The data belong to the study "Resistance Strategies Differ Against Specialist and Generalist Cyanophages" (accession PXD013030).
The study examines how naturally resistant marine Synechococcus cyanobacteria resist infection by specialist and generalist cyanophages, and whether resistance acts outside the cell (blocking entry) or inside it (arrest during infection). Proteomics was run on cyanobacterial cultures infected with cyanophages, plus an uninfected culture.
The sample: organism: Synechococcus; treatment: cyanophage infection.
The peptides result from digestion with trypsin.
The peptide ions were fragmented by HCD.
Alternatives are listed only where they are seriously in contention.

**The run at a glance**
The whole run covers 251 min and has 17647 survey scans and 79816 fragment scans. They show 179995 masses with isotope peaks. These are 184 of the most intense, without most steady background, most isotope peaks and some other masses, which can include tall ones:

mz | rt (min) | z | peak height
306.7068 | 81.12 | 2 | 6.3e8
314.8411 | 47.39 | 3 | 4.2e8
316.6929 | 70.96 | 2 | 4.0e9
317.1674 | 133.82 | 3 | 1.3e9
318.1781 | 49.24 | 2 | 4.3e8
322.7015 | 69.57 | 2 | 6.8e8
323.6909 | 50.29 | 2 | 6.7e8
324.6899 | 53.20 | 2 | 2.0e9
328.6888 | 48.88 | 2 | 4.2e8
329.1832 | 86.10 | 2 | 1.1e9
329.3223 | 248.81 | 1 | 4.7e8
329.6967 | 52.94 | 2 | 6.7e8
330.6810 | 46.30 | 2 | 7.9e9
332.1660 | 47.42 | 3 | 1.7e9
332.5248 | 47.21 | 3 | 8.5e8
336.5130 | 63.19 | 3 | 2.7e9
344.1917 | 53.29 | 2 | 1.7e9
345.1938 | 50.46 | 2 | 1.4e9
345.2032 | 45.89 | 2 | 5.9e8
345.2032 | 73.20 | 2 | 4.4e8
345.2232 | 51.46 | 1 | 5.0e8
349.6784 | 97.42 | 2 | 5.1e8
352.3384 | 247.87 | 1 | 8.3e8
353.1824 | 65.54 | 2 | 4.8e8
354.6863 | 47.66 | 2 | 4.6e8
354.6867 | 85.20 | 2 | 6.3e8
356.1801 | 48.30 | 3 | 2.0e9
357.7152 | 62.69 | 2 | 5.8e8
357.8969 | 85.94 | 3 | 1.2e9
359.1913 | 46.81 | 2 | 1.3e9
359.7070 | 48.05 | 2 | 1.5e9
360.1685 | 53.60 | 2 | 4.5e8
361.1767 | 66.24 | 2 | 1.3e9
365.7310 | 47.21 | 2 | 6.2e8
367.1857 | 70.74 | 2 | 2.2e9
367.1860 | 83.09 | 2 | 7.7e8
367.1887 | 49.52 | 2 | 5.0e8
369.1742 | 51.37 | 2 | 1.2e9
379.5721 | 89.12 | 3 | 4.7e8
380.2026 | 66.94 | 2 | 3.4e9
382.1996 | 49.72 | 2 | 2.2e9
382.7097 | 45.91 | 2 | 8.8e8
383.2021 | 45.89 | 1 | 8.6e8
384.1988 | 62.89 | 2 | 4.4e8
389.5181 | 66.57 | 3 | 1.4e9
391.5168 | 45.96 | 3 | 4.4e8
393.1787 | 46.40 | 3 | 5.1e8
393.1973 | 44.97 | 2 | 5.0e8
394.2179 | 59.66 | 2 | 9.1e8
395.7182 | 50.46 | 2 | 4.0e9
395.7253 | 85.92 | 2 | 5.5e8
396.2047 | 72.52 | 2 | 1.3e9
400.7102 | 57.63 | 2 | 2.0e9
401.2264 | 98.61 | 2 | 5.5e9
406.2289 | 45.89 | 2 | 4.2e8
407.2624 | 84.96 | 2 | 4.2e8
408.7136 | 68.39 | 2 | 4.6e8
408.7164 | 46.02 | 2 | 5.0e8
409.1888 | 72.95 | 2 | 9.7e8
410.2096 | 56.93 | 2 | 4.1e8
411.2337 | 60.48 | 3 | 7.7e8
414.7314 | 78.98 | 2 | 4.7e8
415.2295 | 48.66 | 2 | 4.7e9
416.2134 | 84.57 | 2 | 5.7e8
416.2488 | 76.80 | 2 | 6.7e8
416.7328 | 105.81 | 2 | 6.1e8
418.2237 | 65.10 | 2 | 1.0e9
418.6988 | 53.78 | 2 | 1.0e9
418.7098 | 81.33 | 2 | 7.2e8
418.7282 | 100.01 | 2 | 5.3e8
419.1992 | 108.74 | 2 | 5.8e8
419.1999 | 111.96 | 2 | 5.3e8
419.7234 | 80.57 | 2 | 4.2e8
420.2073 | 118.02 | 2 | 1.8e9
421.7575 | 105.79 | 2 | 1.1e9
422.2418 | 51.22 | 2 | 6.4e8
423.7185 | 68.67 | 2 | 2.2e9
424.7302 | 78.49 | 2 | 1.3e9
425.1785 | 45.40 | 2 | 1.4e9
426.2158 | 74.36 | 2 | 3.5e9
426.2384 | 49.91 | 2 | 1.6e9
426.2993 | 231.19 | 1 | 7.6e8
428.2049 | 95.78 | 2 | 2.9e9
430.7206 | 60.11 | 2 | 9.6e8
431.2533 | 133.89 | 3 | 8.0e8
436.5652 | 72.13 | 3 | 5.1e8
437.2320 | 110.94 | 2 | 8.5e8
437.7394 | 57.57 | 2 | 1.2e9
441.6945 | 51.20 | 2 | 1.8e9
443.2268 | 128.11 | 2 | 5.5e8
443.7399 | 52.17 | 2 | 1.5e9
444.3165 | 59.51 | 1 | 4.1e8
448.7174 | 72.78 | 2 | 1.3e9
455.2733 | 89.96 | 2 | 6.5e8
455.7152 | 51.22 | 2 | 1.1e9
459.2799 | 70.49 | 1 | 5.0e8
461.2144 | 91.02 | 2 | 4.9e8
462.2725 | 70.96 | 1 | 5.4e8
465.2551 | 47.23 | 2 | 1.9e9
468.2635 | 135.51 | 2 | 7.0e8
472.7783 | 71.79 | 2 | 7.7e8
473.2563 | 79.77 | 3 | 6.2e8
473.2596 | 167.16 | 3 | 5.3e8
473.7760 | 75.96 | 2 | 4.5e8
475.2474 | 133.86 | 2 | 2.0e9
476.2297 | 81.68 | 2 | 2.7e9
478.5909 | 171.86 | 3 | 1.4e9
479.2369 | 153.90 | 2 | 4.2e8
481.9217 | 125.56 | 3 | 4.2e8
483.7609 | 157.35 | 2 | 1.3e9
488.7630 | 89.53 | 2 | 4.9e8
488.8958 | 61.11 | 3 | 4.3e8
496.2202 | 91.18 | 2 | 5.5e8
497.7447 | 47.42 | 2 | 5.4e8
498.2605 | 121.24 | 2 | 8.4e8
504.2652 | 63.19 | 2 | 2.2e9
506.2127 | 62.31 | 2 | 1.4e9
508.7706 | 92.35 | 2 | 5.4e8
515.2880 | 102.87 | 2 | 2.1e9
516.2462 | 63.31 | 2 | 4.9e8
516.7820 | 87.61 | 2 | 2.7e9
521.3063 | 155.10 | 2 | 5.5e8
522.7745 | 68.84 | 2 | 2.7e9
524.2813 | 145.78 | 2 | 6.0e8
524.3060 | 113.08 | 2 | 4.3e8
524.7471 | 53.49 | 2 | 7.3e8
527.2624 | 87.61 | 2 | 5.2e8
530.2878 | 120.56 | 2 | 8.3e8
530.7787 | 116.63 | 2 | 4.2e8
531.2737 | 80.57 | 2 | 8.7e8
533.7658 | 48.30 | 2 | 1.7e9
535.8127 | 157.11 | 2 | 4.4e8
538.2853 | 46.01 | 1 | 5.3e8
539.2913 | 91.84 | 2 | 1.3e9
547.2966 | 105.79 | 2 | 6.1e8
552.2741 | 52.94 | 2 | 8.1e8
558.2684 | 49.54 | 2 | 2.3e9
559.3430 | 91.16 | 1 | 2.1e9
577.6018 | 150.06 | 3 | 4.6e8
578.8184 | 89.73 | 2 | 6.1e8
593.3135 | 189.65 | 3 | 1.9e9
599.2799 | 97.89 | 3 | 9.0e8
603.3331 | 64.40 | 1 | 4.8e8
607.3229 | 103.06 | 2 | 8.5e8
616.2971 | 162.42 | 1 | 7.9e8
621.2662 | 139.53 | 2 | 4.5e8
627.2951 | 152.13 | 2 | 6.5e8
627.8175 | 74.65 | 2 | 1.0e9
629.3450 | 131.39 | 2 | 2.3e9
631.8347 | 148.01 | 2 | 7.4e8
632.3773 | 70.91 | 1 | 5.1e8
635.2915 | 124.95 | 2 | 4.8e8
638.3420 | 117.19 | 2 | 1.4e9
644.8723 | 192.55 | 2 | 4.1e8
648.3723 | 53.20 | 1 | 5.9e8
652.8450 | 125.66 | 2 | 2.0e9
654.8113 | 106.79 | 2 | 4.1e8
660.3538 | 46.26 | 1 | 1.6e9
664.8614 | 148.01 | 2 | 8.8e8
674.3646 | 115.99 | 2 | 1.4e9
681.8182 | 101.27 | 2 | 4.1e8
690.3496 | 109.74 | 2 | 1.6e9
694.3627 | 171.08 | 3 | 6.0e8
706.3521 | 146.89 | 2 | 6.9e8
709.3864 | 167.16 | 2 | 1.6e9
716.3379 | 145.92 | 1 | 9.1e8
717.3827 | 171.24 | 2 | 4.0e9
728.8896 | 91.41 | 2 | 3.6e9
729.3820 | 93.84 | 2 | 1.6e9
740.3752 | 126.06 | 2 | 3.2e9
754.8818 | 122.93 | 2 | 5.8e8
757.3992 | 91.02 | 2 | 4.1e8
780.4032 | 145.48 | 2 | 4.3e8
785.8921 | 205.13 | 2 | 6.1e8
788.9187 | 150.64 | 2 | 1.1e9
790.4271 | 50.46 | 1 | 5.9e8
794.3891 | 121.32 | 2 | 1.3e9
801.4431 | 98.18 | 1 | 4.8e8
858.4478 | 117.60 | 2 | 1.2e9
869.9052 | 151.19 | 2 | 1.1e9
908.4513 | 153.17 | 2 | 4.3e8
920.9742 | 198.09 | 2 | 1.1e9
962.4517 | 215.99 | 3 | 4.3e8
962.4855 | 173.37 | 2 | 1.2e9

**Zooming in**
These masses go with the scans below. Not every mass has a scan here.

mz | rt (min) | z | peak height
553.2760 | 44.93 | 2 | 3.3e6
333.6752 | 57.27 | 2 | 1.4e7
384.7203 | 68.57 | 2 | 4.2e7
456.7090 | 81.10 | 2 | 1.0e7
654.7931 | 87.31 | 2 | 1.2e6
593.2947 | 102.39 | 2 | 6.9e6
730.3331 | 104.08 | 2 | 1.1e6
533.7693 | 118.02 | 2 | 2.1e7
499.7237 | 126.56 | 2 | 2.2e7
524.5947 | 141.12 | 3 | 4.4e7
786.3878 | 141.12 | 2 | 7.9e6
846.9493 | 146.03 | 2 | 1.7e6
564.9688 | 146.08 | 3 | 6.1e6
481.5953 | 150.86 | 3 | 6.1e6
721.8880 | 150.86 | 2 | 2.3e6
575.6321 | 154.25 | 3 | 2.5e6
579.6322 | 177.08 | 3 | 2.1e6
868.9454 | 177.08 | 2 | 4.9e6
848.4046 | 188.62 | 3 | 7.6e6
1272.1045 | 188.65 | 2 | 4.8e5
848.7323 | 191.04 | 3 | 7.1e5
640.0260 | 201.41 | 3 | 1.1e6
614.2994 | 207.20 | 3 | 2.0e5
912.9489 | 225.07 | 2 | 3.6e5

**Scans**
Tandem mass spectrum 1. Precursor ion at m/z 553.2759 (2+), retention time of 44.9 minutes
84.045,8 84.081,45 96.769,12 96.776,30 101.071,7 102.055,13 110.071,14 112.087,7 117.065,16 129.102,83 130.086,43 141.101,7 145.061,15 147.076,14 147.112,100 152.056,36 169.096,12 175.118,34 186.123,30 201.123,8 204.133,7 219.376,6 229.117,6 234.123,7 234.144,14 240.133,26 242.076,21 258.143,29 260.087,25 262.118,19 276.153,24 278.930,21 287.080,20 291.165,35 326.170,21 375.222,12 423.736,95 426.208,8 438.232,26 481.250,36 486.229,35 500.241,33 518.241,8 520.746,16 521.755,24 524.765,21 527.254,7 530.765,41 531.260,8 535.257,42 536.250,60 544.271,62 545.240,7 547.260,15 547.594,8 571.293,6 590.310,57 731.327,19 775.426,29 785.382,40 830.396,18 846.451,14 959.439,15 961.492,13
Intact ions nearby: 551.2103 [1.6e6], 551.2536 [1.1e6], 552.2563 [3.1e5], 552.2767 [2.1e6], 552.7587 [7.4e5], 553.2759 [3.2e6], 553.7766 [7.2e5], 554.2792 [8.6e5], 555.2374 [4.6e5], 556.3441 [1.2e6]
ID: GSDAK(+57.02)SQVEK
ID confidence: 90%
Annotation: 147.112 = y1, 423.736 = y7++, 129.102 = y1-H2O, 544.271 = precursor-H2O++, 590.310 = y5, 84.081 = immonium K-NH3, 130.086 = y1-NH3, 481.250 = y8++, 258.143 = y2-H2O, 775.426 = y6, 260.087 = b3, 276.153 = y2, 242.076 = b3-H2O, 524.765 = y9++, 731.327 = b7, 830.396 = b8, 117.065 = a2, 145.061 = b2, 959.439 = b9, 961.492 = y8, 102.055 = immonium E, 375.222 = y3, 84.045 = immonium E-H2O, 201.123 = internal VE-CO, 101.071 = immonium Q, 229.117 = internal VE

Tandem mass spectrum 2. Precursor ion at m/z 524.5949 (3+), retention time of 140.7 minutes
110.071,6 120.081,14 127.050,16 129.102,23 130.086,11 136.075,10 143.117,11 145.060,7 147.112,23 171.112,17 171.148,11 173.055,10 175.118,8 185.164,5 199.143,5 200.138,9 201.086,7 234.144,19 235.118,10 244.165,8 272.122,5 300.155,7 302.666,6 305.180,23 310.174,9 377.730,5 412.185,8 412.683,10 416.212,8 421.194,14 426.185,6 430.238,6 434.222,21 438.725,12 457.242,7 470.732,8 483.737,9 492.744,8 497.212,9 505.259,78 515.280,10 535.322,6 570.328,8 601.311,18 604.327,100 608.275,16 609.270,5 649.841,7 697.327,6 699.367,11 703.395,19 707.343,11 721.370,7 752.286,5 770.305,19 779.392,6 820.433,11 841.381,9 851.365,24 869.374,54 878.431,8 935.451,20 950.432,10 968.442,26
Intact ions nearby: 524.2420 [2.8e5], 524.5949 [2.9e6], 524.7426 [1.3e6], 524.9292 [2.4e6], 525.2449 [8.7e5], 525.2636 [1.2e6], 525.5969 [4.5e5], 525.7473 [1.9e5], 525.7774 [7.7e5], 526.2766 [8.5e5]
ID: GDTPHFDVVVAEASK
ID confidence: 99%
Annotation: 604.327 = y6, 505.259 = y5, 869.374 = b8, 968.442 = b9, 851.365 = b8-H2O, 305.180 = y3, 129.102 = y1-H2O, 147.112 = y1, 434.222 = y4, 234.144 = y2, 770.305 = b7, 703.395 = y7, 601.311 = y11++, 171.112 = internal VA, 120.081 = immonium F, 130.086 = y1-NH3, 143.117 = internal VA-CO, 171.148 = internal VV-CO, 173.055 = b2, 235.118 = internal PH, 950.432 = b9-H2O, 841.381 = a8, 497.212 = internal PHFD, 416.212 = y4-H2O, 145.060 = a2, 649.841 = y12++, 300.155 = internal VAE, 201.086 = internal AE, 302.666 = y6++, 110.071 = immonium H, 426.185 = b8-H2O++, 272.122 = internal AEA, 199.143 = internal VV

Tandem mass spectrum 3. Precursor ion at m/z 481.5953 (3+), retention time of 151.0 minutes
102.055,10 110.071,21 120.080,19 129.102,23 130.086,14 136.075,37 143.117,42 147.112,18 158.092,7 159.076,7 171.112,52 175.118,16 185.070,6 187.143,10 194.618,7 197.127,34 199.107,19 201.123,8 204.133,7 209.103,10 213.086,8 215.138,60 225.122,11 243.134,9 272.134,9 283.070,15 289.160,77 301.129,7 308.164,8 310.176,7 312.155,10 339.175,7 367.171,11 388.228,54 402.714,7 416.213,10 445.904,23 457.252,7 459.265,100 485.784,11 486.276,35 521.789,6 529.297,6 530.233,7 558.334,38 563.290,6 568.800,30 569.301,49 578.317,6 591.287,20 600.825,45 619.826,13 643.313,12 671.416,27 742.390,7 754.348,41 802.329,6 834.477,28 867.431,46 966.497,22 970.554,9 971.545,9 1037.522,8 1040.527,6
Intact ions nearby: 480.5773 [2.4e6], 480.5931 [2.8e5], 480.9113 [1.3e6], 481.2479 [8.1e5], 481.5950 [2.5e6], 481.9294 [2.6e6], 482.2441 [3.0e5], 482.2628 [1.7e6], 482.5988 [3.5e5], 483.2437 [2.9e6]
ID: ELSAAHYLVAVGGR
ID confidence: 99%
Annotation: 459.265 = y5, 289.160 = y3, 215.138 = a2, 388.228 = y4, 171.112 = internal VA, 867.431 = b8-H2O, 600.825 = y12++, 143.117 = internal VA-CO, 754.348 = b7-H2O, 558.334 = y6, 136.075 = immonium Y, 486.276 = y9++, 568.800 = b11-H2O++, 834.477 = y8, 671.416 = y7, 966.497 = b9-H2O, 110.071 = immonium H, 591.287 = b6-H2O, 175.118 = y1, 367.171 = internal SAAH, 225.122 = b2-H2O, 102.055 = a1, 312.155 = b3-H2O, 209.103 = internal AH, 243.134 = b2, 971.545 = y9, 272.134 = y3-NH3, 201.123 = internal LS, 158.092 = y1-NH3, 194.618 = y4++, 159.076 = internal SA, 301.129 = internal HY, 521.789 = y10++

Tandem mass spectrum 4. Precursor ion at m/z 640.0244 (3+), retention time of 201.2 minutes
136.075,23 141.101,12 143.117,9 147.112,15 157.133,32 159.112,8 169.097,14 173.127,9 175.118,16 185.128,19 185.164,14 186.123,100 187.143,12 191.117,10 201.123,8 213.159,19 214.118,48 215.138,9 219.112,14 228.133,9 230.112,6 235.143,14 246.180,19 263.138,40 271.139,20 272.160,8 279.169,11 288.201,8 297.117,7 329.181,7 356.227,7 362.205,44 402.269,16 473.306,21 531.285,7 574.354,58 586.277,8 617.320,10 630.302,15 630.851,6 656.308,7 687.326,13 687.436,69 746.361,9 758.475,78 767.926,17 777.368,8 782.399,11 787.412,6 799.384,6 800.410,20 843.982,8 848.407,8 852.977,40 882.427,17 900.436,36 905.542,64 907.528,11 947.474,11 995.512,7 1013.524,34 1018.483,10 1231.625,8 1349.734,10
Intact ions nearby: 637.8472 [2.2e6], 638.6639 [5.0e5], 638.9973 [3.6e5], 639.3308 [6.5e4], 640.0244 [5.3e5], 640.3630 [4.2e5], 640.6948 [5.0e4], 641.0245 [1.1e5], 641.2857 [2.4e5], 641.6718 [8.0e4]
ID: NVGIGKDDTLFALTAGVVK
ID confidence: 99%
Annotation: 186.123 = a2, 758.475 = y8, 687.436 = y7, 905.542 = y9, 574.354 = y6, 214.118 = b2, 362.205 = internal TLF, 852.977 = y17++, 900.436 = b9, 1013.524 = b10, 157.133 = internal AL-CO, 473.306 = y5, 271.139 = b3, 185.128 = internal AL, 246.180 = y2, 767.926 = y15++, 882.427 = b9-H2O, 402.269 = y4, 147.112 = y1, 219.112 = internal FA, 187.143 = internal TL-CO, 279.169 = y6-NH3++, 1349.734 = y13, 191.117 = internal FA-CO, 228.133 = internal GIG, 215.138 = internal TL, 173.127 = y3++, 1231.625 = b12, 995.512 = b10-H2O, 356.227 = internal GIGK, 329.181 = internal TAGV, 230.112 = internal TAG, 799.384 = b8, 787.412 = b16++

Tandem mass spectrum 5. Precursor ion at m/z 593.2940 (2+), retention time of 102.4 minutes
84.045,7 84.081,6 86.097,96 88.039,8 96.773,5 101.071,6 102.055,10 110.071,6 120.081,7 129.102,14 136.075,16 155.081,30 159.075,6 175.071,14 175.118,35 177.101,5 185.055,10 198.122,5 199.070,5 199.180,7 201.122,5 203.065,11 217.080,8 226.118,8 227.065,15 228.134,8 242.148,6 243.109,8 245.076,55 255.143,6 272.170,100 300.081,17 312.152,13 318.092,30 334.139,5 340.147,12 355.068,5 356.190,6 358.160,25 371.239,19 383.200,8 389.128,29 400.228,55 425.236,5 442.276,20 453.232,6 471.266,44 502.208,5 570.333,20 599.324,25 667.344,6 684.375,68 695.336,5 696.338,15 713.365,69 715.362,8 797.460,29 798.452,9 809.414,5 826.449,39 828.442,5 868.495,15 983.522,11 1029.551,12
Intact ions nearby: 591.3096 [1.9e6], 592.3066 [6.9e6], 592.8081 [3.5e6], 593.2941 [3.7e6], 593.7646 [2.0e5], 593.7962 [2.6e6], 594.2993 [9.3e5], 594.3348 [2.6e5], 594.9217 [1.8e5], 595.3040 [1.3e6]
ID: DSDALNQAVPR
ID confidence: 99%
Annotation: 272.170 = y2, 86.097 = immonium L/I, 684.375 = y6, 175.118 = y1, 318.092 = b3, 389.128 = b4, 797.460 = y7, 442.276 = y4, 570.333 = y5, 371.239 = y3, 300.081 = b3-H2O, 868.495 = y8, 175.071 = a2, 983.522 = y9, 203.065 = b2, 185.055 = b2-H2O, 228.134 = internal LN, 88.039 = a1, 243.109 = internal NQ, 84.045 = immonium Q-NH3, 255.143 = y2-NH3, 667.344 = y6-NH3, 101.071 = immonium Q, 356.190 = internal LNQ, 502.208 = b5

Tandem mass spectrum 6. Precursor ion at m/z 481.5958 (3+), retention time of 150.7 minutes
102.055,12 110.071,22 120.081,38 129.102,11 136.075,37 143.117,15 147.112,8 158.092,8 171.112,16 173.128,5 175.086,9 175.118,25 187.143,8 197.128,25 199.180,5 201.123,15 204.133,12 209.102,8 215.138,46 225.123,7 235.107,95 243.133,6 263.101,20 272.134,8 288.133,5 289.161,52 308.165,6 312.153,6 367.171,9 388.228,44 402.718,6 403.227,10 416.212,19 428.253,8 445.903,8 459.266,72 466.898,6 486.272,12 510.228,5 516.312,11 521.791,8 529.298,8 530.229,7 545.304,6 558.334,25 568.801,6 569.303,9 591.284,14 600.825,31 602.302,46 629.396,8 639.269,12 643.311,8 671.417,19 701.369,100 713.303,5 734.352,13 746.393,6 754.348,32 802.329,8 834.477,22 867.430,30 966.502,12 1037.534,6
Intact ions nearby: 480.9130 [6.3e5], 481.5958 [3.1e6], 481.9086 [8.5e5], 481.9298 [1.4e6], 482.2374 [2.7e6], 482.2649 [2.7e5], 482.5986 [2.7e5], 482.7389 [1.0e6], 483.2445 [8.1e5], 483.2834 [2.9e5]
The same precursor as scan 3 and at about the same time. Recurring here: that scan's y4, y5, y6, y7, y8, y9++, y10++ and y12++.
ID: ELSAAHYLVAVGGR
ID confidence: 99%
Annotation: 459.266 = y5, 289.161 = y3, 215.138 = a2, 388.228 = y4, 136.075 = immonium Y, 754.348 = b7-H2O, 600.825 = y12++, 867.430 = b8-H2O, 175.118 = y1, 558.334 = y6, 110.071 = immonium H, 834.477 = y8, 671.417 = y7, 171.112 = internal VA, 143.117 = internal VA-CO, 201.123 = internal LS, 591.284 = b6-H2O, 102.055 = a1, 966.502 = b9-H2O, 486.272 = y9++, 367.171 = internal SAAH, 209.102 = internal AH, 158.092 = y1-NH3, 521.791 = y10++, 272.134 = y3-NH3, 225.123 = b2-H2O, 243.133 = b2, 312.153 = b3-H2O, 1037.534 = b10-H2O, 568.801 = b11-H2O++, 173.128 = internal LS-CO

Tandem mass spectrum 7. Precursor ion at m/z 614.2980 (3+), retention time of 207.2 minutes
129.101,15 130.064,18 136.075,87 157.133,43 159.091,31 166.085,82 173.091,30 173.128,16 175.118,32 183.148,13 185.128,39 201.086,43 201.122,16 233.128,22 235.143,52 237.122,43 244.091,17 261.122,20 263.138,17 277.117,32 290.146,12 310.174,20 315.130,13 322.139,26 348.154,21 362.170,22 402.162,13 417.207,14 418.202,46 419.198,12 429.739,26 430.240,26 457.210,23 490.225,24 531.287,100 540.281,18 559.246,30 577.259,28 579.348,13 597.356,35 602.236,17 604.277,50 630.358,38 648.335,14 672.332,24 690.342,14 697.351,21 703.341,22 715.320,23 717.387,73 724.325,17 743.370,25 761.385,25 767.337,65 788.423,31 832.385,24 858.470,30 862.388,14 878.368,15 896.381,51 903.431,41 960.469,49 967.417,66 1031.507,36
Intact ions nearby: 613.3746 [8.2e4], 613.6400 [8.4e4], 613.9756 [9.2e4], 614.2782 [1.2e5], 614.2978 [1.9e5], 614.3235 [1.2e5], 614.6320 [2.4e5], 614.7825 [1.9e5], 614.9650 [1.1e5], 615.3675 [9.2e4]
ID: LAPYTGASIAEYFM(+15.99)YK
ID confidence: 98%
Annotation: 136.075 = immonium Y, 967.417 = y7, 767.337 = y5, 896.381 = y6, 604.277 = y4, 157.133 = a2, 185.128 = b2, 577.259 = internal PYTGAS, 322.139 = internal YTG, 761.385 = b8, 743.370 = b8-H2O, 490.225 = internal PYTGA, 832.385 = y6-CH4SO, 457.210 = y3, 362.170 = internal PYT, 703.341 = y5-CH4SO, 310.174 = y2, 540.281 = y4-CH4SO, 878.368 = y6-H2O, 129.101 = y1-H2O

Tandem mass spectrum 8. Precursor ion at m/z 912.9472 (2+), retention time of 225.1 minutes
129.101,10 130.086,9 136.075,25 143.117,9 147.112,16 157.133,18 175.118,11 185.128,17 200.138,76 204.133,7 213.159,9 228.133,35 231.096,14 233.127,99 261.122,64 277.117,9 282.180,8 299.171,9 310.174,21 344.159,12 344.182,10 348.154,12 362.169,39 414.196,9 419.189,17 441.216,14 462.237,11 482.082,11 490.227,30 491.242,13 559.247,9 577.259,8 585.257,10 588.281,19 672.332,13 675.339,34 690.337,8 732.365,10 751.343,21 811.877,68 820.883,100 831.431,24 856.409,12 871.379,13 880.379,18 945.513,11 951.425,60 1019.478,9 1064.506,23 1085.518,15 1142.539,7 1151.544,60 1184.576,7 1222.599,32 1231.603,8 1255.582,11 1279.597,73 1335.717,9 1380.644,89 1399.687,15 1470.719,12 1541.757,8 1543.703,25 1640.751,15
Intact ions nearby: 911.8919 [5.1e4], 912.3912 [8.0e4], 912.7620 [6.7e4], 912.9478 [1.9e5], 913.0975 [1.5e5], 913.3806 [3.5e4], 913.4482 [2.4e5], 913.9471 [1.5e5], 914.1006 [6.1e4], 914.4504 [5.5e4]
Relative to scan 7, the neutral mass is about 15.99 Da lighter. Recurring here: that scan's b2 and y2. Moved by the same mass: that scan's y3 to 441.216, y4 to 588.281, y5 to 751.343, y6 to 880.379, y7 to 951.425.
ID: LAPYTGASIAEYFMYK
ID confidence: 99%
Annotation: 820.883 = y14++, 233.127 = internal PY-CO, 1380.644 = y12, 1279.597 = y11, 811.877 = y14-H2O++, 261.122 = internal PY, 951.425 = y7, 1151.544 = y9, 362.169 = internal PYT, 490.227 = internal PYTGA, 136.075 = immonium Y, 1543.703 = y13, 1064.506 = y8, 310.174 = y2, 751.343 = y5, 588.281 = y4, 157.133 = a2, 880.379 = y6, 185.128 = b2, 419.189 = internal PYTG, 147.112 = y1, 1640.751 = y14, 441.216 = y3, 856.409 = y15++, 344.159 = internal PYT-H2O, 945.513 = b10, 129.101 = y1-H2O, 130.086 = y1-NH3, 282.180 = b3, 577.259 = internal PYTGAS

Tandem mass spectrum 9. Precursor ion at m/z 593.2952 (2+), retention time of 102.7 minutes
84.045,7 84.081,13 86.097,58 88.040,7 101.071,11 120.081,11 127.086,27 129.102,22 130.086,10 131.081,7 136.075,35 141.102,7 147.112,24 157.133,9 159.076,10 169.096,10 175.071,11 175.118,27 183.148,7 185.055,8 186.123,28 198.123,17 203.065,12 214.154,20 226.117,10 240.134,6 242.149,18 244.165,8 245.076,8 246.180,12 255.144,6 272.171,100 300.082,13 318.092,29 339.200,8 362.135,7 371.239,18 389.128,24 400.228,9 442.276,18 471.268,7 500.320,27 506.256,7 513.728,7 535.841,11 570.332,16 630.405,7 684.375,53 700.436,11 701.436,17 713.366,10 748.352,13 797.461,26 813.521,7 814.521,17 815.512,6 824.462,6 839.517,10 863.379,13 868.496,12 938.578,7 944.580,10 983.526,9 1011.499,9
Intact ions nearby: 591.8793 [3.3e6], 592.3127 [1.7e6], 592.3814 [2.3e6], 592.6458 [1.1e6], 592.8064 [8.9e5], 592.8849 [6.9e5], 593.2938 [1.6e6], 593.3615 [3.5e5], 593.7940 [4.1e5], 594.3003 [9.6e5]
Same precursor as scan 5 and at about the same time. The peaks in common include that scan's y2, y3, y4, y5, y6, y7, y8 and y9.
ID: DSDALNQAVPR
ID confidence: 99%
Annotation: 272.171 = y2, 86.097 = immonium L/I, 684.375 = y6, 318.092 = b3, 175.118 = y1, 797.461 = y7, 389.128 = b4, 442.276 = y4, 371.239 = y3, 570.332 = y5, 300.082 = b3-H2O, 203.065 = b2, 868.496 = y8, 175.071 = a2, 101.071 = immonium Q, 983.526 = y9, 185.055 = b2-H2O, 84.045 = immonium Q-NH3, 88.040 = a1, 255.144 = y2-NH3

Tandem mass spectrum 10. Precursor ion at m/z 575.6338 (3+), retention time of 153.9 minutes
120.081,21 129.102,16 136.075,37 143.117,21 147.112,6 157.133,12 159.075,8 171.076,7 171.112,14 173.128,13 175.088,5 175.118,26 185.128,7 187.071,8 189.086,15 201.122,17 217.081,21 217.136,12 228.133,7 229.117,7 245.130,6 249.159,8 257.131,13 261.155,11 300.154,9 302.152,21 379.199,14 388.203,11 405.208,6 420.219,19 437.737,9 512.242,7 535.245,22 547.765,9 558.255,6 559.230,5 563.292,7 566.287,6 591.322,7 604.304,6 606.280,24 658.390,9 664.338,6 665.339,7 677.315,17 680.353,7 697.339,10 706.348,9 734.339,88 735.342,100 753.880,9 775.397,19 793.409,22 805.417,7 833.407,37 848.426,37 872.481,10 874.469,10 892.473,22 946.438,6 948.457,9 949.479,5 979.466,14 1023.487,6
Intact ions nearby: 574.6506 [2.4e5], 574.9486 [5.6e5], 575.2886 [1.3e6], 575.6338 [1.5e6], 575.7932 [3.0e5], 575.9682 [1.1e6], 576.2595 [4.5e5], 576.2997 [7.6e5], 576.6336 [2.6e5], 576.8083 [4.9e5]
ID: M(+31.99)KSVITTVVGAADSASR
ID confidence: 80%
Annotation: 734.339 = y8, 833.407 = y9, 175.118 = y1, 606.280 = y6, 793.409 = b7, 535.245 = y5, 892.473 = b8, 775.397 = b7-H2O, 420.219 = y4, 677.315 = y7, 388.203 = b7-H2O++, 874.469 = b8-H2O, 437.737 = b8-H2O++, 228.133 = internal VGA

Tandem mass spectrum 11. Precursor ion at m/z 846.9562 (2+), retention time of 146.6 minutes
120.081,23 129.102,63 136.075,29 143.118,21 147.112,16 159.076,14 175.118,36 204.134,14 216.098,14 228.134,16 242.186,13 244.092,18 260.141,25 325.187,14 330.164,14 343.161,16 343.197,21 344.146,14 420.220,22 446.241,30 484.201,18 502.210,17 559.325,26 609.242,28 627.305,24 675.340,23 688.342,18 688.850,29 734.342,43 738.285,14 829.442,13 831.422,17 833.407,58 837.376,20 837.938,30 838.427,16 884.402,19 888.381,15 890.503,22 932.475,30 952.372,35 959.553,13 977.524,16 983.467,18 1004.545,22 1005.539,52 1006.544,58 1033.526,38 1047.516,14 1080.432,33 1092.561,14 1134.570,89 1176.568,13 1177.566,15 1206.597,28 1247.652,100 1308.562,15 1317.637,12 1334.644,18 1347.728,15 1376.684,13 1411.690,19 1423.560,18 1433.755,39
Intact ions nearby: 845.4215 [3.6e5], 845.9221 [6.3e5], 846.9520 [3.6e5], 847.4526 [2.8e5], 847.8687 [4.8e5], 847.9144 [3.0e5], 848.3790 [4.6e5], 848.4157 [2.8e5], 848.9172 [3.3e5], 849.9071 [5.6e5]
ID: MKSVITTVVGAADSASR
ID confidence: 90%
Annotation: 1247.652 = y13, 1134.570 = y12, 833.407 = y9, 734.342 = y8, 1433.755 = y15, 1033.526 = y11, 175.118 = y1, 446.241 = b4, 837.938 = precursor-H2O++, 932.475 = y10, 559.325 = b5, 260.141 = b2, 420.220 = y4, 228.134 = internal VGA, 838.427 = precursor-NH3++, 959.553 = b9

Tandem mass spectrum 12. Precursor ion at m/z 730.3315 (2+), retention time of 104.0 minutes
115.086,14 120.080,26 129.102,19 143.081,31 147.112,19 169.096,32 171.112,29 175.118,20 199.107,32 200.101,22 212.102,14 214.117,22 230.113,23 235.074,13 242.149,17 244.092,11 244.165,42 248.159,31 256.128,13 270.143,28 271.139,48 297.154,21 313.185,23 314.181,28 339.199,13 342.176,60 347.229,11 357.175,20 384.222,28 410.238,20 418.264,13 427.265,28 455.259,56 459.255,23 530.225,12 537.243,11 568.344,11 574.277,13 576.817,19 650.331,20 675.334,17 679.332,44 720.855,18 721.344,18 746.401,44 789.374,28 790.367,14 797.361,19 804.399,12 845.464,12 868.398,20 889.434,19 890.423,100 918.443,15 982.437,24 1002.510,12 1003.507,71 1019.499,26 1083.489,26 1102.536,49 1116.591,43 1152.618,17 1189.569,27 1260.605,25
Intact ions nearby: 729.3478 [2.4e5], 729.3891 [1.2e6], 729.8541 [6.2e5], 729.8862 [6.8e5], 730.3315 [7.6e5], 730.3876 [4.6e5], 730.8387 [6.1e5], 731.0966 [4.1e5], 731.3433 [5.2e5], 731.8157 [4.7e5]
ID: GATFTNAM(+15.99)LM(+15.99)QSR
ID confidence: 90%
Annotation: 120.080 = immonium F, 1083.489 = y9, 982.437 = y8, 230.113 = b3, 650.331 = y5, 868.398 = y7, 175.118 = y1, 797.361 = y6, 918.443 = y8-CH4SO, 212.102 = b3-H2O, 804.399 = y7-CH4SO, 537.243 = y4
Likely co-fragmented peptide: AAAGALITNTNSQPK, charge 2, m/z 728.89; its peaks: 143.081 = b2, 147.112 = y1, 214.117 = b3, 244.165 = y2, 271.139 = b4, 342.176 = b5, 455.259 = b6, 459.255 = y4, 568.344 = b7, 889.434 = y8

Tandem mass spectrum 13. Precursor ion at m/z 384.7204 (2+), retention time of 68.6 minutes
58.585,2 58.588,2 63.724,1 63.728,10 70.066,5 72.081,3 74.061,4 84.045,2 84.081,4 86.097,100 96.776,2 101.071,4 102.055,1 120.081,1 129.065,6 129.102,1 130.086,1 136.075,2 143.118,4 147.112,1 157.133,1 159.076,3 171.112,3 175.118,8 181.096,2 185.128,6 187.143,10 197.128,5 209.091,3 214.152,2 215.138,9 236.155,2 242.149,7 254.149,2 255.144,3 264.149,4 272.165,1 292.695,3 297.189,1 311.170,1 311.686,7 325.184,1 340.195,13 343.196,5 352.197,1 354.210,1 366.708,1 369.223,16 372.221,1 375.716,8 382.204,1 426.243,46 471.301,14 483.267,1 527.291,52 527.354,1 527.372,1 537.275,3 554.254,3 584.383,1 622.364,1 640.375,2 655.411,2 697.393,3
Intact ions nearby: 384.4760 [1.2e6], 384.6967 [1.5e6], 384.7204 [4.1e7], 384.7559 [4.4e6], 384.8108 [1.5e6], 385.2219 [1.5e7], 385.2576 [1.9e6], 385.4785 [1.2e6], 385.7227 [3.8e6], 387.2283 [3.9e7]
ID: AGLTGPPR
ID confidence: 99%
Annotation: 86.097 = immonium L/I, 527.291 = y5, 426.243 = y4, 369.223 = y3, 340.195 = y7-H2O++, 187.143 = internal LT-CO, 215.138 = internal LT, 175.118 = y1, 375.716 = precursor-H2O++, 311.686 = y6-H2O++, 242.149 = b3, 129.065 = b2, 70.066 = immonium P, 343.196 = b4, 197.128 = internal LT-H2O, 264.149 = y5++, 101.071 = a2, 143.118 = internal GL-CO, 74.061 = immonium T, 159.076 = internal TG, 255.144 = y2-NH3, 171.112 = internal GL, 697.393 = y7, 214.152 = a3, 640.375 = y6, 382.204 = b5-H2O, 325.184 = b4-H2O, 352.197 = y3-NH3, 622.364 = y6-H2O

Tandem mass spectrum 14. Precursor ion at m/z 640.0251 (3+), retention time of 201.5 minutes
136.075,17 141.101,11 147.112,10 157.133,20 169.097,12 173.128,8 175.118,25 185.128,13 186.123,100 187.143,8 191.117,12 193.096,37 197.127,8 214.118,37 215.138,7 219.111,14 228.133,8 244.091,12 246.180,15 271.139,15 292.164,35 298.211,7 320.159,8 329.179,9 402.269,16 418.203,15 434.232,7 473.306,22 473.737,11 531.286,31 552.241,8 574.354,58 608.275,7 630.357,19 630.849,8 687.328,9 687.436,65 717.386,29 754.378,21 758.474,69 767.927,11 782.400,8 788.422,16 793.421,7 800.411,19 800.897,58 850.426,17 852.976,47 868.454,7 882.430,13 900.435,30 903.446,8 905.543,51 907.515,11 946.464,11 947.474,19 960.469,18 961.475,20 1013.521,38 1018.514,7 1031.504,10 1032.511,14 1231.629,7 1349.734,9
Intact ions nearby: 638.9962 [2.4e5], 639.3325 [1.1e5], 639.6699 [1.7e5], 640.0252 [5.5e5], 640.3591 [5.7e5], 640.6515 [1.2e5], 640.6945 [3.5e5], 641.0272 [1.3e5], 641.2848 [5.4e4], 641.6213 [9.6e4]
The same precursor as scan 4 and at about the same time. The peaks in common include that scan's y5, y6, y7, y8, y9, y13, y15++ and y17++.
ID: NVGIGKDDTLFALTAGVVK
ID confidence: 99%
Annotation: 186.123 = a2, 758.474 = y8, 687.436 = y7, 574.354 = y6, 905.543 = y9, 852.976 = y17++, 1013.521 = b10, 214.118 = b2, 900.435 = b9, 473.306 = y5, 157.133 = internal AL-CO, 402.269 = y4, 246.180 = y2, 271.139 = b3, 219.111 = internal FA, 882.430 = b9-H2O, 185.128 = internal AL, 191.117 = internal FA-CO, 767.927 = y15++, 147.112 = y1, 329.179 = internal TAGV, 1349.734 = y13, 173.128 = y3++, 197.127 = internal TL-H2O, 187.143 = internal TL-CO, 228.133 = internal GIG, 1231.629 = b12, 215.138 = internal TL

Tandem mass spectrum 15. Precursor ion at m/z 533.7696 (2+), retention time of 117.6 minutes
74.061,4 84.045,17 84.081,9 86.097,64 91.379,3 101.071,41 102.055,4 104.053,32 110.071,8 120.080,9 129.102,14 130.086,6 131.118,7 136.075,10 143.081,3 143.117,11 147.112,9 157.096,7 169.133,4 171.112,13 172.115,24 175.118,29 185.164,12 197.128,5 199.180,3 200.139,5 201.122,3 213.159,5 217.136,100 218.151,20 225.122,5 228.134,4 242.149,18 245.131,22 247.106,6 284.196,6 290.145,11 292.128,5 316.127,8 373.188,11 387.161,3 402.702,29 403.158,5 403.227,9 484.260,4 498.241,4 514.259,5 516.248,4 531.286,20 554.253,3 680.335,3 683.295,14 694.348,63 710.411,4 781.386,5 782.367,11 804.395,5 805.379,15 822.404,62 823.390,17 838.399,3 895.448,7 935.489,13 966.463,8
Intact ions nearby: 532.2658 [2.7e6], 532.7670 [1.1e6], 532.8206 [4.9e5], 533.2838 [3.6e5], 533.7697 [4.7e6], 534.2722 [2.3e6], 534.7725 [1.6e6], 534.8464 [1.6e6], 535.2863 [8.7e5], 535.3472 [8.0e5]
ID: MLQYQIDR
ID confidence: 99%
Annotation: 217.136 = a2, 86.097 = immonium L/I, 694.348 = y5, 822.404 = y6, 101.071 = immonium Q, 104.053 = immonium M, 175.118 = y1, 402.702 = y6-H2O++, 245.131 = b2, 531.286 = y4, 242.149 = internal LQ, 84.045 = immonium Q-NH3, 805.379 = y6-NH3, 935.489 = y7, 373.188 = b3, 290.145 = y2, 136.075 = immonium Y, 403.227 = y3, 804.395 = y6-H2O, 514.259 = y4-NH3, 292.128 = internal QY

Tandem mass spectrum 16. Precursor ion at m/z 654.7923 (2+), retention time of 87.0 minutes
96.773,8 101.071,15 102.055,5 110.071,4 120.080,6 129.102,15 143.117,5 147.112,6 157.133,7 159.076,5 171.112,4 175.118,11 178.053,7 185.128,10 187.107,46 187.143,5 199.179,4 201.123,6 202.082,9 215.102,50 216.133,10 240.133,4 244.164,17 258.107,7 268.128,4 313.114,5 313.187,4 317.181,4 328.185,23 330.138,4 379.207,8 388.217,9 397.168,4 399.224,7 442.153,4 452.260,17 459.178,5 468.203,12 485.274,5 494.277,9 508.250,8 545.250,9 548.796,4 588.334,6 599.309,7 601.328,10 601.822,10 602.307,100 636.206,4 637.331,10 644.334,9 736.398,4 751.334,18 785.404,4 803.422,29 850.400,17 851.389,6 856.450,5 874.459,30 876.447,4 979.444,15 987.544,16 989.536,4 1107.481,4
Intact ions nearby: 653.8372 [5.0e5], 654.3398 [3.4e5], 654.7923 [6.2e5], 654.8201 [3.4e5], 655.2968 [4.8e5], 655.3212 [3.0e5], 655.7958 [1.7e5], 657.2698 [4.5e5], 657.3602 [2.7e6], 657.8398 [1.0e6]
ID: SNQEVNEEGFR
ID confidence: 99%
Annotation: 751.334 = y6, 850.400 = y7, 979.444 = y8, 101.071 = immonium Q, 175.118 = y1, 545.250 = y9-H2O++, 202.082 = b2, 379.207 = y3, 508.250 = y4, 120.080 = immonium F, 313.114 = b3-NH3, 459.178 = b4, 102.055 = immonium E, 330.138 = b3, 442.153 = b4-NH3

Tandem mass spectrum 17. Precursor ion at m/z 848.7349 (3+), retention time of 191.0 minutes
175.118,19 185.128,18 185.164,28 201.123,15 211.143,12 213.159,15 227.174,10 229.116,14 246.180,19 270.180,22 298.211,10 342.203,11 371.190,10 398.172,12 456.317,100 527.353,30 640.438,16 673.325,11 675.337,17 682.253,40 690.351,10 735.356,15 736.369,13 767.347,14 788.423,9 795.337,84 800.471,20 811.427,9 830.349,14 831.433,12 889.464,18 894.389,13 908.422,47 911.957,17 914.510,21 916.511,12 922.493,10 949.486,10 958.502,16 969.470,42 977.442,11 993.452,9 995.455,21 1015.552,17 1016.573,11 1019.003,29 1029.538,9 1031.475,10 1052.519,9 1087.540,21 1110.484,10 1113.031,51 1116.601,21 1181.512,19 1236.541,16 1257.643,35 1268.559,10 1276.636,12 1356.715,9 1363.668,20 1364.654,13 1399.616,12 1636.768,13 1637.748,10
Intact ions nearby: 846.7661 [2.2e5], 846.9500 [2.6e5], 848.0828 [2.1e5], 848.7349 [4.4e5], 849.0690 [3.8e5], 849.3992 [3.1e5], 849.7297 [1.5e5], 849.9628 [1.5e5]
ID: HEDWNILSN(+0.98)ASC(+57.02)TTNC(+57.02)LAPIVK
ID confidence: 99%
Annotation: 456.317 = y4, 795.337 = b6, 908.422 = b7, 682.253 = b5, 527.353 = y5, 185.164 = internal IV-CO, 914.510 = y8, 1116.601 = y10, 995.455 = b8, 1363.668 = y12, 800.471 = y7, 1181.512 = b10, 246.180 = y2, 185.128 = internal LA, 1015.552 = y9, 640.438 = y6, 201.123 = internal LS, 213.159 = internal IV, 767.347 = a6, 1636.768 = y15, 1276.636 = y11, 398.172 = b6++, 211.143 = internal PI, 977.442 = b8-H2O, 673.325 = y12-H2O++, 227.174 = internal IL, 1110.484 = b9, 1268.559 = b11

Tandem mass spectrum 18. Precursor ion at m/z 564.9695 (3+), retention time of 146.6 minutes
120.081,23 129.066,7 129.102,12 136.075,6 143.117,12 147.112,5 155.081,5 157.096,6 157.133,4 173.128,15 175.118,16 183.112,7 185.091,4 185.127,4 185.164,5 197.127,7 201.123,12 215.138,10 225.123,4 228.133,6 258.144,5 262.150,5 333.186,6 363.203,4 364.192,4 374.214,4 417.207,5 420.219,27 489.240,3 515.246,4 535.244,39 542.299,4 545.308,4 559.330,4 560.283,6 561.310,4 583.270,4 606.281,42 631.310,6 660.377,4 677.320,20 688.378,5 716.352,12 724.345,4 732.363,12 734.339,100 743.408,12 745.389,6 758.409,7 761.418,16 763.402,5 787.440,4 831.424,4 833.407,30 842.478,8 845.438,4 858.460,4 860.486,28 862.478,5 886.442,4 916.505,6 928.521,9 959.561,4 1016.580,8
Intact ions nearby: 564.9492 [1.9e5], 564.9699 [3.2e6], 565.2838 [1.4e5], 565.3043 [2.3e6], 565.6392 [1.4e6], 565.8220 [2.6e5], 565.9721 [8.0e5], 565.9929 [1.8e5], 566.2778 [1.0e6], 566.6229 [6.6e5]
Same neutral mass as scan 11, in a different charge state and at about the same time. Shared peaks include that scan's b5, b9, y1, y4, y8 and y9.
ID: MKSVITTVVGAADSASR
ID confidence: 95%
Annotation: 734.339 = y8, 606.281 = y6, 535.244 = y5, 833.407 = y9, 860.486 = b8, 420.219 = y4, 677.320 = y7, 175.118 = y1, 761.418 = b7, 173.128 = internal TV-CO, 201.123 = internal TV, 129.102 = internal VG-CO, 743.408 = b7-H2O, 215.138 = internal IT, 1016.580 = b10, 842.478 = b8-H2O, 197.127 = internal IT-H2O, 183.112 = internal TV-H2O, 129.066 = internal GA, 228.133 = internal VGA, 333.186 = y3, 157.096 = internal VG, 262.150 = y2, 417.207 = y9++, 542.299 = b5-NH3, 660.377 = b6, 959.561 = b9, 559.330 = b5

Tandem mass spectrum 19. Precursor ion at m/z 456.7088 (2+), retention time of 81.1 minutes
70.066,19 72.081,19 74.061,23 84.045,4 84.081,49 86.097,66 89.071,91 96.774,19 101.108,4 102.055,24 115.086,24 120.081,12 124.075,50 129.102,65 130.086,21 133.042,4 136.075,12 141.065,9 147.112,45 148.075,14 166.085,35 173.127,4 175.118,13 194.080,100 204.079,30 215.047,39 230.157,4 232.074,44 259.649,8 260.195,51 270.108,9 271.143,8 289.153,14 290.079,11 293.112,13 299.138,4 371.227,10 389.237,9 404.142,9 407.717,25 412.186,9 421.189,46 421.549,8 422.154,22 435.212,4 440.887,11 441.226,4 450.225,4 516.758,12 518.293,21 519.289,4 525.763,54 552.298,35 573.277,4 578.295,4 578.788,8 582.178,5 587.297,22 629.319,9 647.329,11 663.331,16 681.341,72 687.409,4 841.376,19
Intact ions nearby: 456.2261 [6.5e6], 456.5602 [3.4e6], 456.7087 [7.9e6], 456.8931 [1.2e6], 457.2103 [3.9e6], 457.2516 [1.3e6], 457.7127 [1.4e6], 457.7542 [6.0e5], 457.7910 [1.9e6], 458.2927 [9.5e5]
ID: AC(+57.02)EYEIK
ID confidence: 99%
Annotation: 681.341 = y5, 86.097 = immonium L/I, 129.102 = y1-H2O, 260.195 = y2, 84.081 = immonium K-NH3, 421.189 = y6++, 147.112 = y1, 232.074 = b2, 552.298 = y4, 204.079 = a2, 102.055 = immonium E, 422.154 = internal EYE, 130.086 = y1-NH3, 841.376 = y6, 663.331 = y5-H2O, 136.075 = immonium Y, 371.227 = y3-H2O, 389.237 = y3, 412.186 = y6-H2O++, 404.142 = internal EYE-H2O, 84.045 = immonium E-H2O, 133.042 = immonium C(cam), 101.108 = immonium K

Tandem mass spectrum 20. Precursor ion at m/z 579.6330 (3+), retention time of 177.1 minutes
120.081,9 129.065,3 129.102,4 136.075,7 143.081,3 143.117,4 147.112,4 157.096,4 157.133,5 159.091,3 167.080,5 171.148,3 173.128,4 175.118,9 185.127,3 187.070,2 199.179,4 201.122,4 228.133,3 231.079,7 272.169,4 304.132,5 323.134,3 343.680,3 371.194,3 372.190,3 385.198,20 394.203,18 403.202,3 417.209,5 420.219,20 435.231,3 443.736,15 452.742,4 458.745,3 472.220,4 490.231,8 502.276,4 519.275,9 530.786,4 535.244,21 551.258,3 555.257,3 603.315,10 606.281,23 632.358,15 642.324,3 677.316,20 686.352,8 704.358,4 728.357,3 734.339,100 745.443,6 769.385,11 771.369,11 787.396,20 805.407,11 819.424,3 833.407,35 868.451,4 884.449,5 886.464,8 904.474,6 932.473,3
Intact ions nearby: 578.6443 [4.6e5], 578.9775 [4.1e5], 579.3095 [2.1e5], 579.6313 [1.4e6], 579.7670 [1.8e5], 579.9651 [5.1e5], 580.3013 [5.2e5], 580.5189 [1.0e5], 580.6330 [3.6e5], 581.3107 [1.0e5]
Compared with scan 11, this peptide measures about 43.98 Da heavier. Shared peaks include that scan's y1, y4, y8, y9 and y10. Moved by the same mass: scan 11's b4 to 490.231, b5 to 603.315.
ID: M(+15.99)K(+27.99)SVITTVVGAADSASR
ID confidence: 60%
Other contenders: M(+15.99)KS(+27.99)VITTVVGAADSASR [15%]; (+27.99)-M(+15.99)KSVITTVVGAADSASR [15%]
Same sequence; the site is what is uncertain.
Annotation for the leading candidate: 734.339 = y8, 833.407 = y9, 606.281 = y6, 535.244 = y5, 420.219 = y4, 677.316 = y7, 787.396 = b7-H2O, 394.203 = b7-H2O++, 443.736 = b8-H2O++, 805.407 = b7, 603.315 = b5, 175.118 = y1, 490.231 = b4, 686.352 = b6-H2O, 886.464 = b8-H2O, 904.474 = b8, 304.132 = b2, 417.209 = y9++, 173.128 = internal TV-CO, 472.220 = b4-H2O, 502.276 = b9++, 530.786 = b10++, 129.102 = internal VG-CO, 704.358 = b6, 201.122 = internal TV, 157.096 = internal VG, 452.742 = b8++, 228.133 = internal VGA, 932.473 = y10, 343.680 = b6-H2O++, 403.202 = b7++, 143.081 = internal AA, 129.065 = internal GA, 187.070 = internal AD

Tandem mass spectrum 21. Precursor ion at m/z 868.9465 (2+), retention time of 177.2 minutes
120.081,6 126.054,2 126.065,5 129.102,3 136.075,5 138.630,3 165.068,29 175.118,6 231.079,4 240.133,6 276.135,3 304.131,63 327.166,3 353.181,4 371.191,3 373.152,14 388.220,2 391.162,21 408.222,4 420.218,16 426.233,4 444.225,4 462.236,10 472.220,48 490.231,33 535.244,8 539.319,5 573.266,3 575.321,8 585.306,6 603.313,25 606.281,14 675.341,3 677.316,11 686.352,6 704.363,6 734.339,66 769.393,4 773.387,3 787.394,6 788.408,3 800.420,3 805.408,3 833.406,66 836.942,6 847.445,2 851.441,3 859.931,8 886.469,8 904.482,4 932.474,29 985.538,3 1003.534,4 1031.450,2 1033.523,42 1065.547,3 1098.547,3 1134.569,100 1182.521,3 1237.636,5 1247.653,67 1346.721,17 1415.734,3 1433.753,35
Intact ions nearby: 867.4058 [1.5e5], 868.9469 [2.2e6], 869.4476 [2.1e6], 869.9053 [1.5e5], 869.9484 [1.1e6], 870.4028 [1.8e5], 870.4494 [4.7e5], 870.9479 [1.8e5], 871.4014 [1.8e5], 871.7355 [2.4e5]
Relative to scan 11, this peptide measures about 43.98 Da heavier. Recurring here: that scan's y4, y8, y9, y10, y11, y12, y13 and y15. Moved by the same mass: that scan's b2 to 304.131, b4 to 490.231, b5 to 603.313, b9 to 1003.534.
ID: M(+15.99)K(+27.99)SVITTVVGAADSASR
ID confidence: 90%
Annotation: 1134.569 = y12, 1247.653 = y13, 833.406 = y9, 734.339 = y8, 304.131 = b2, 472.220 = b4-H2O, 1033.523 = y11, 1433.753 = y15, 490.231 = b4, 932.474 = y10, 603.313 = b5, 391.162 = b3, 1346.721 = y14, 420.218 = y4, 606.281 = y6, 373.152 = b3-H2O, 677.316 = y7, 462.236 = a4, 535.244 = y5, 886.469 = b8-H2O, 859.931 = precursor-H2O++, 575.321 = a5, 836.942 = precursor-CH4SO++, 704.363 = b6, 686.352 = b6-H2O, 787.394 = b7-H2O, 175.118 = y1, 585.306 = b5-H2O, 240.133 = b2-CH4SO, 539.319 = b5-CH4SO, 444.225 = b8-NH3++, 426.233 = b4-CH4SO, 904.482 = b8, 1003.534 = b9, 276.135 = a2, 805.408 = b7, 985.538 = b9-H2O, 327.166 = b3-CH4SO, 1415.734 = y15-H2O

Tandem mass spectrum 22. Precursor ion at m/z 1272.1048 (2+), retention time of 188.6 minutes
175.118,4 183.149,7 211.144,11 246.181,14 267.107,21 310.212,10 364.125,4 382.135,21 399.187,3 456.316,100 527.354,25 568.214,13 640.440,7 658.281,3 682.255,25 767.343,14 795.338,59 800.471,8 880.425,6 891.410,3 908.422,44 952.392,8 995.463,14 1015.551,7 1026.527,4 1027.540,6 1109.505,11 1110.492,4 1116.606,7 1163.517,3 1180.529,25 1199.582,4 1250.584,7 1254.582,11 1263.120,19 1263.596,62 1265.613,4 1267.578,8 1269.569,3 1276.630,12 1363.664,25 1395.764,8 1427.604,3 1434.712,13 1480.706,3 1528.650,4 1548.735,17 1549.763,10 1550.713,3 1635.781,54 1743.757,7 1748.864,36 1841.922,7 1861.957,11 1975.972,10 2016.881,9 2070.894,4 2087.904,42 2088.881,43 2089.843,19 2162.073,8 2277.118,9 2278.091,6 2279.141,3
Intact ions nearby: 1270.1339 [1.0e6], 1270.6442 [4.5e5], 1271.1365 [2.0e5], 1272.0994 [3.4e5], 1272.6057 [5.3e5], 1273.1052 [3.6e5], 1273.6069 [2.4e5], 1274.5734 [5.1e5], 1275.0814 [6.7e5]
Against scan 17, this peptide measures about 0.99 Da lighter. Recurring here: that scan's y4, y5, y6, y7, y9, y10, y11 and y12. Shifted by that mass: scan 17's b9 to 1109.505, b10 to 1180.529, b11 to 1267.578, y15 to 1635.781.
ID: HEDWNILSNASC(+57.02)TTNC(+57.02)LAPIVK
ID confidence: 99%
Annotation: 456.316 = y4, 1263.596 = precursor-NH3++, 795.338 = b6, 1635.781 = y15, 908.422 = b7, 2087.904 = b18, 1748.864 = y16, 682.255 = b5, 1363.664 = y12, 1180.529 = b10, 527.354 = y5, 267.107 = b2, 382.135 = b3, 1263.120 = precursor-H2O++, 1548.735 = y14, 246.181 = y2, 995.463 = b8, 767.343 = a6, 568.214 = b4, 1434.712 = y13, 1276.630 = y11, 1861.957 = y17, 211.144 = internal PI, 1109.505 = b9, 1975.972 = y18, 310.212 = internal PIV, 2016.881 = b17, 2277.118 = y20, 2162.073 = y19, 1267.578 = b11, 952.392 = b16++, 800.471 = y7, 1015.551 = y9, 640.440 = y6, 1743.757 = b15, 183.149 = internal PI-CO, 1116.606 = y10, 880.425 = a7, 364.125 = b3-H2O, 1528.650 = b13, 2070.894 = b18-NH3, 891.410 = b7-NH3, 1163.517 = b10-NH3, 1427.604 = b12

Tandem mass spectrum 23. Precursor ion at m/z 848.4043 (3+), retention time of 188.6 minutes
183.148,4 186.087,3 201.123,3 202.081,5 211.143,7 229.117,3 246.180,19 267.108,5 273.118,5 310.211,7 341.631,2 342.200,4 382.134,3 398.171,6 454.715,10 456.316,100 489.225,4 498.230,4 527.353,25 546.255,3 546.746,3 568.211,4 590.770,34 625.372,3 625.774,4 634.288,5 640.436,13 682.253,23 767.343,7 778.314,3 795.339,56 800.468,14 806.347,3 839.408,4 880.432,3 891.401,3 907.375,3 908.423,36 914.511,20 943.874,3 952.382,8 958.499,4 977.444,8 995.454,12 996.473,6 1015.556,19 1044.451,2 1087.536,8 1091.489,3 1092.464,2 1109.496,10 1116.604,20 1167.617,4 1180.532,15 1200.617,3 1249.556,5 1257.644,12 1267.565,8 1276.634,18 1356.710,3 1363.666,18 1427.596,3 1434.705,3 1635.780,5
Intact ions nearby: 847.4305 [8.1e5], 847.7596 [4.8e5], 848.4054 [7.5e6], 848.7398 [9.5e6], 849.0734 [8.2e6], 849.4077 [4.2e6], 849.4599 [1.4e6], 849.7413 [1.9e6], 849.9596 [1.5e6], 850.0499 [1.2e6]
Same neutral mass as scan 22, at another charge and at about the same time. Shared peaks include that scan's y6, y7, y9, y10, y11, y12, y13 and y15.
ID: HEDWNILSNASC(+57.02)TTNC(+57.02)LAPIVK
ID confidence: 99%
Annotation: 456.316 = y4, 795.339 = b6, 908.423 = b7, 590.770 = b10++, 527.353 = y5, 682.253 = b5, 914.511 = y8, 1116.604 = y10, 1015.556 = y9, 246.180 = y2, 1363.666 = y12, 1276.634 = y11, 1180.532 = b10, 800.468 = y7, 640.436 = y6, 995.454 = b8, 454.715 = b7++, 1109.496 = b9, 1267.565 = b11, 977.444 = b8-H2O, 952.382 = b16++, 767.343 = a6, 211.143 = internal PI, 310.211 = internal PIV, 398.171 = b6++, 267.108 = b2, 1635.780 = y15, 1249.556 = b11-H2O, 634.288 = b11++, 273.118 = internal SNA, 202.081 = internal SN, 625.774 = b11-NH3++, 498.230 = b8++, 489.225 = b8-H2O++, 183.148 = internal PI-CO, 568.211 = b4, 1434.705 = y13, 1427.596 = b12, 1091.489 = b9-H2O, 806.347 = b14-H2O++, 880.432 = a7, 201.123 = internal LS, 943.874 = b16-NH3++, 382.134 = b3, 778.314 = b6-NH3, 186.087 = internal NA, 891.401 = b7-NH3, 1044.451 = b18++, 341.631 = b5++, 1092.464 = b9-NH3

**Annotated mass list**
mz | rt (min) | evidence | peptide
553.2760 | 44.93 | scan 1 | GSDAK(+57.02)SQVEK
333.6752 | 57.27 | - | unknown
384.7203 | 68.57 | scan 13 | AGLTGPPR
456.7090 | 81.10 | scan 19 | AC(+57.02)EYEIK
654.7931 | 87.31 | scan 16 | SNQEVNEEGFR
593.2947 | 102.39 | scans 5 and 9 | DSDALNQAVPR
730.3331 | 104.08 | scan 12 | GATFTNAM(+15.99)LM(+15.99)QSR
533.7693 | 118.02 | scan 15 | MLQYQIDR
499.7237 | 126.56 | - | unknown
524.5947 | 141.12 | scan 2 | GDTPHFDVVVAEASK
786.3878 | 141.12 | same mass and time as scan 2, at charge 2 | GDTPHFDVVVAEASK
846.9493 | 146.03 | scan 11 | MKSVITTVVGAADSASR
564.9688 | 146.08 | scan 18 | MKSVITTVVGAADSASR
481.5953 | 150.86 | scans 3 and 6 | ELSAAHYLVAVGGR
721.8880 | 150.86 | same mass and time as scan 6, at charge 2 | ELSAAHYLVAVGGR
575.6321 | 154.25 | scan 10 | M(+31.99)KSVITTVVGAADSASR (uncertain)
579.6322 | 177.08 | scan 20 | M(+15.99)K(+27.99)SVITTVVGAADSASR (site uncertain)
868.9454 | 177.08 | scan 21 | M(+15.99)K(+27.99)SVITTVVGAADSASR
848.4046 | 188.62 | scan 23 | HEDWNILSNASC(+57.02)TTNC(+57.02)LAPIVK
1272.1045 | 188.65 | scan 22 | HEDWNILSNASC(+57.02)TTNC(+57.02)LAPIVK
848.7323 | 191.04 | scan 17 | HEDWNILSN(+0.98)ASC(+57.02)TTNC(+57.02)LAPIVK
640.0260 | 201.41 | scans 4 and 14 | NVGIGKDDTLFALTAGVVK
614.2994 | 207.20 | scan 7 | LAPYTGASIAEYFM(+15.99)YK
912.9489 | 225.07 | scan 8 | LAPYTGASIAEYFMYK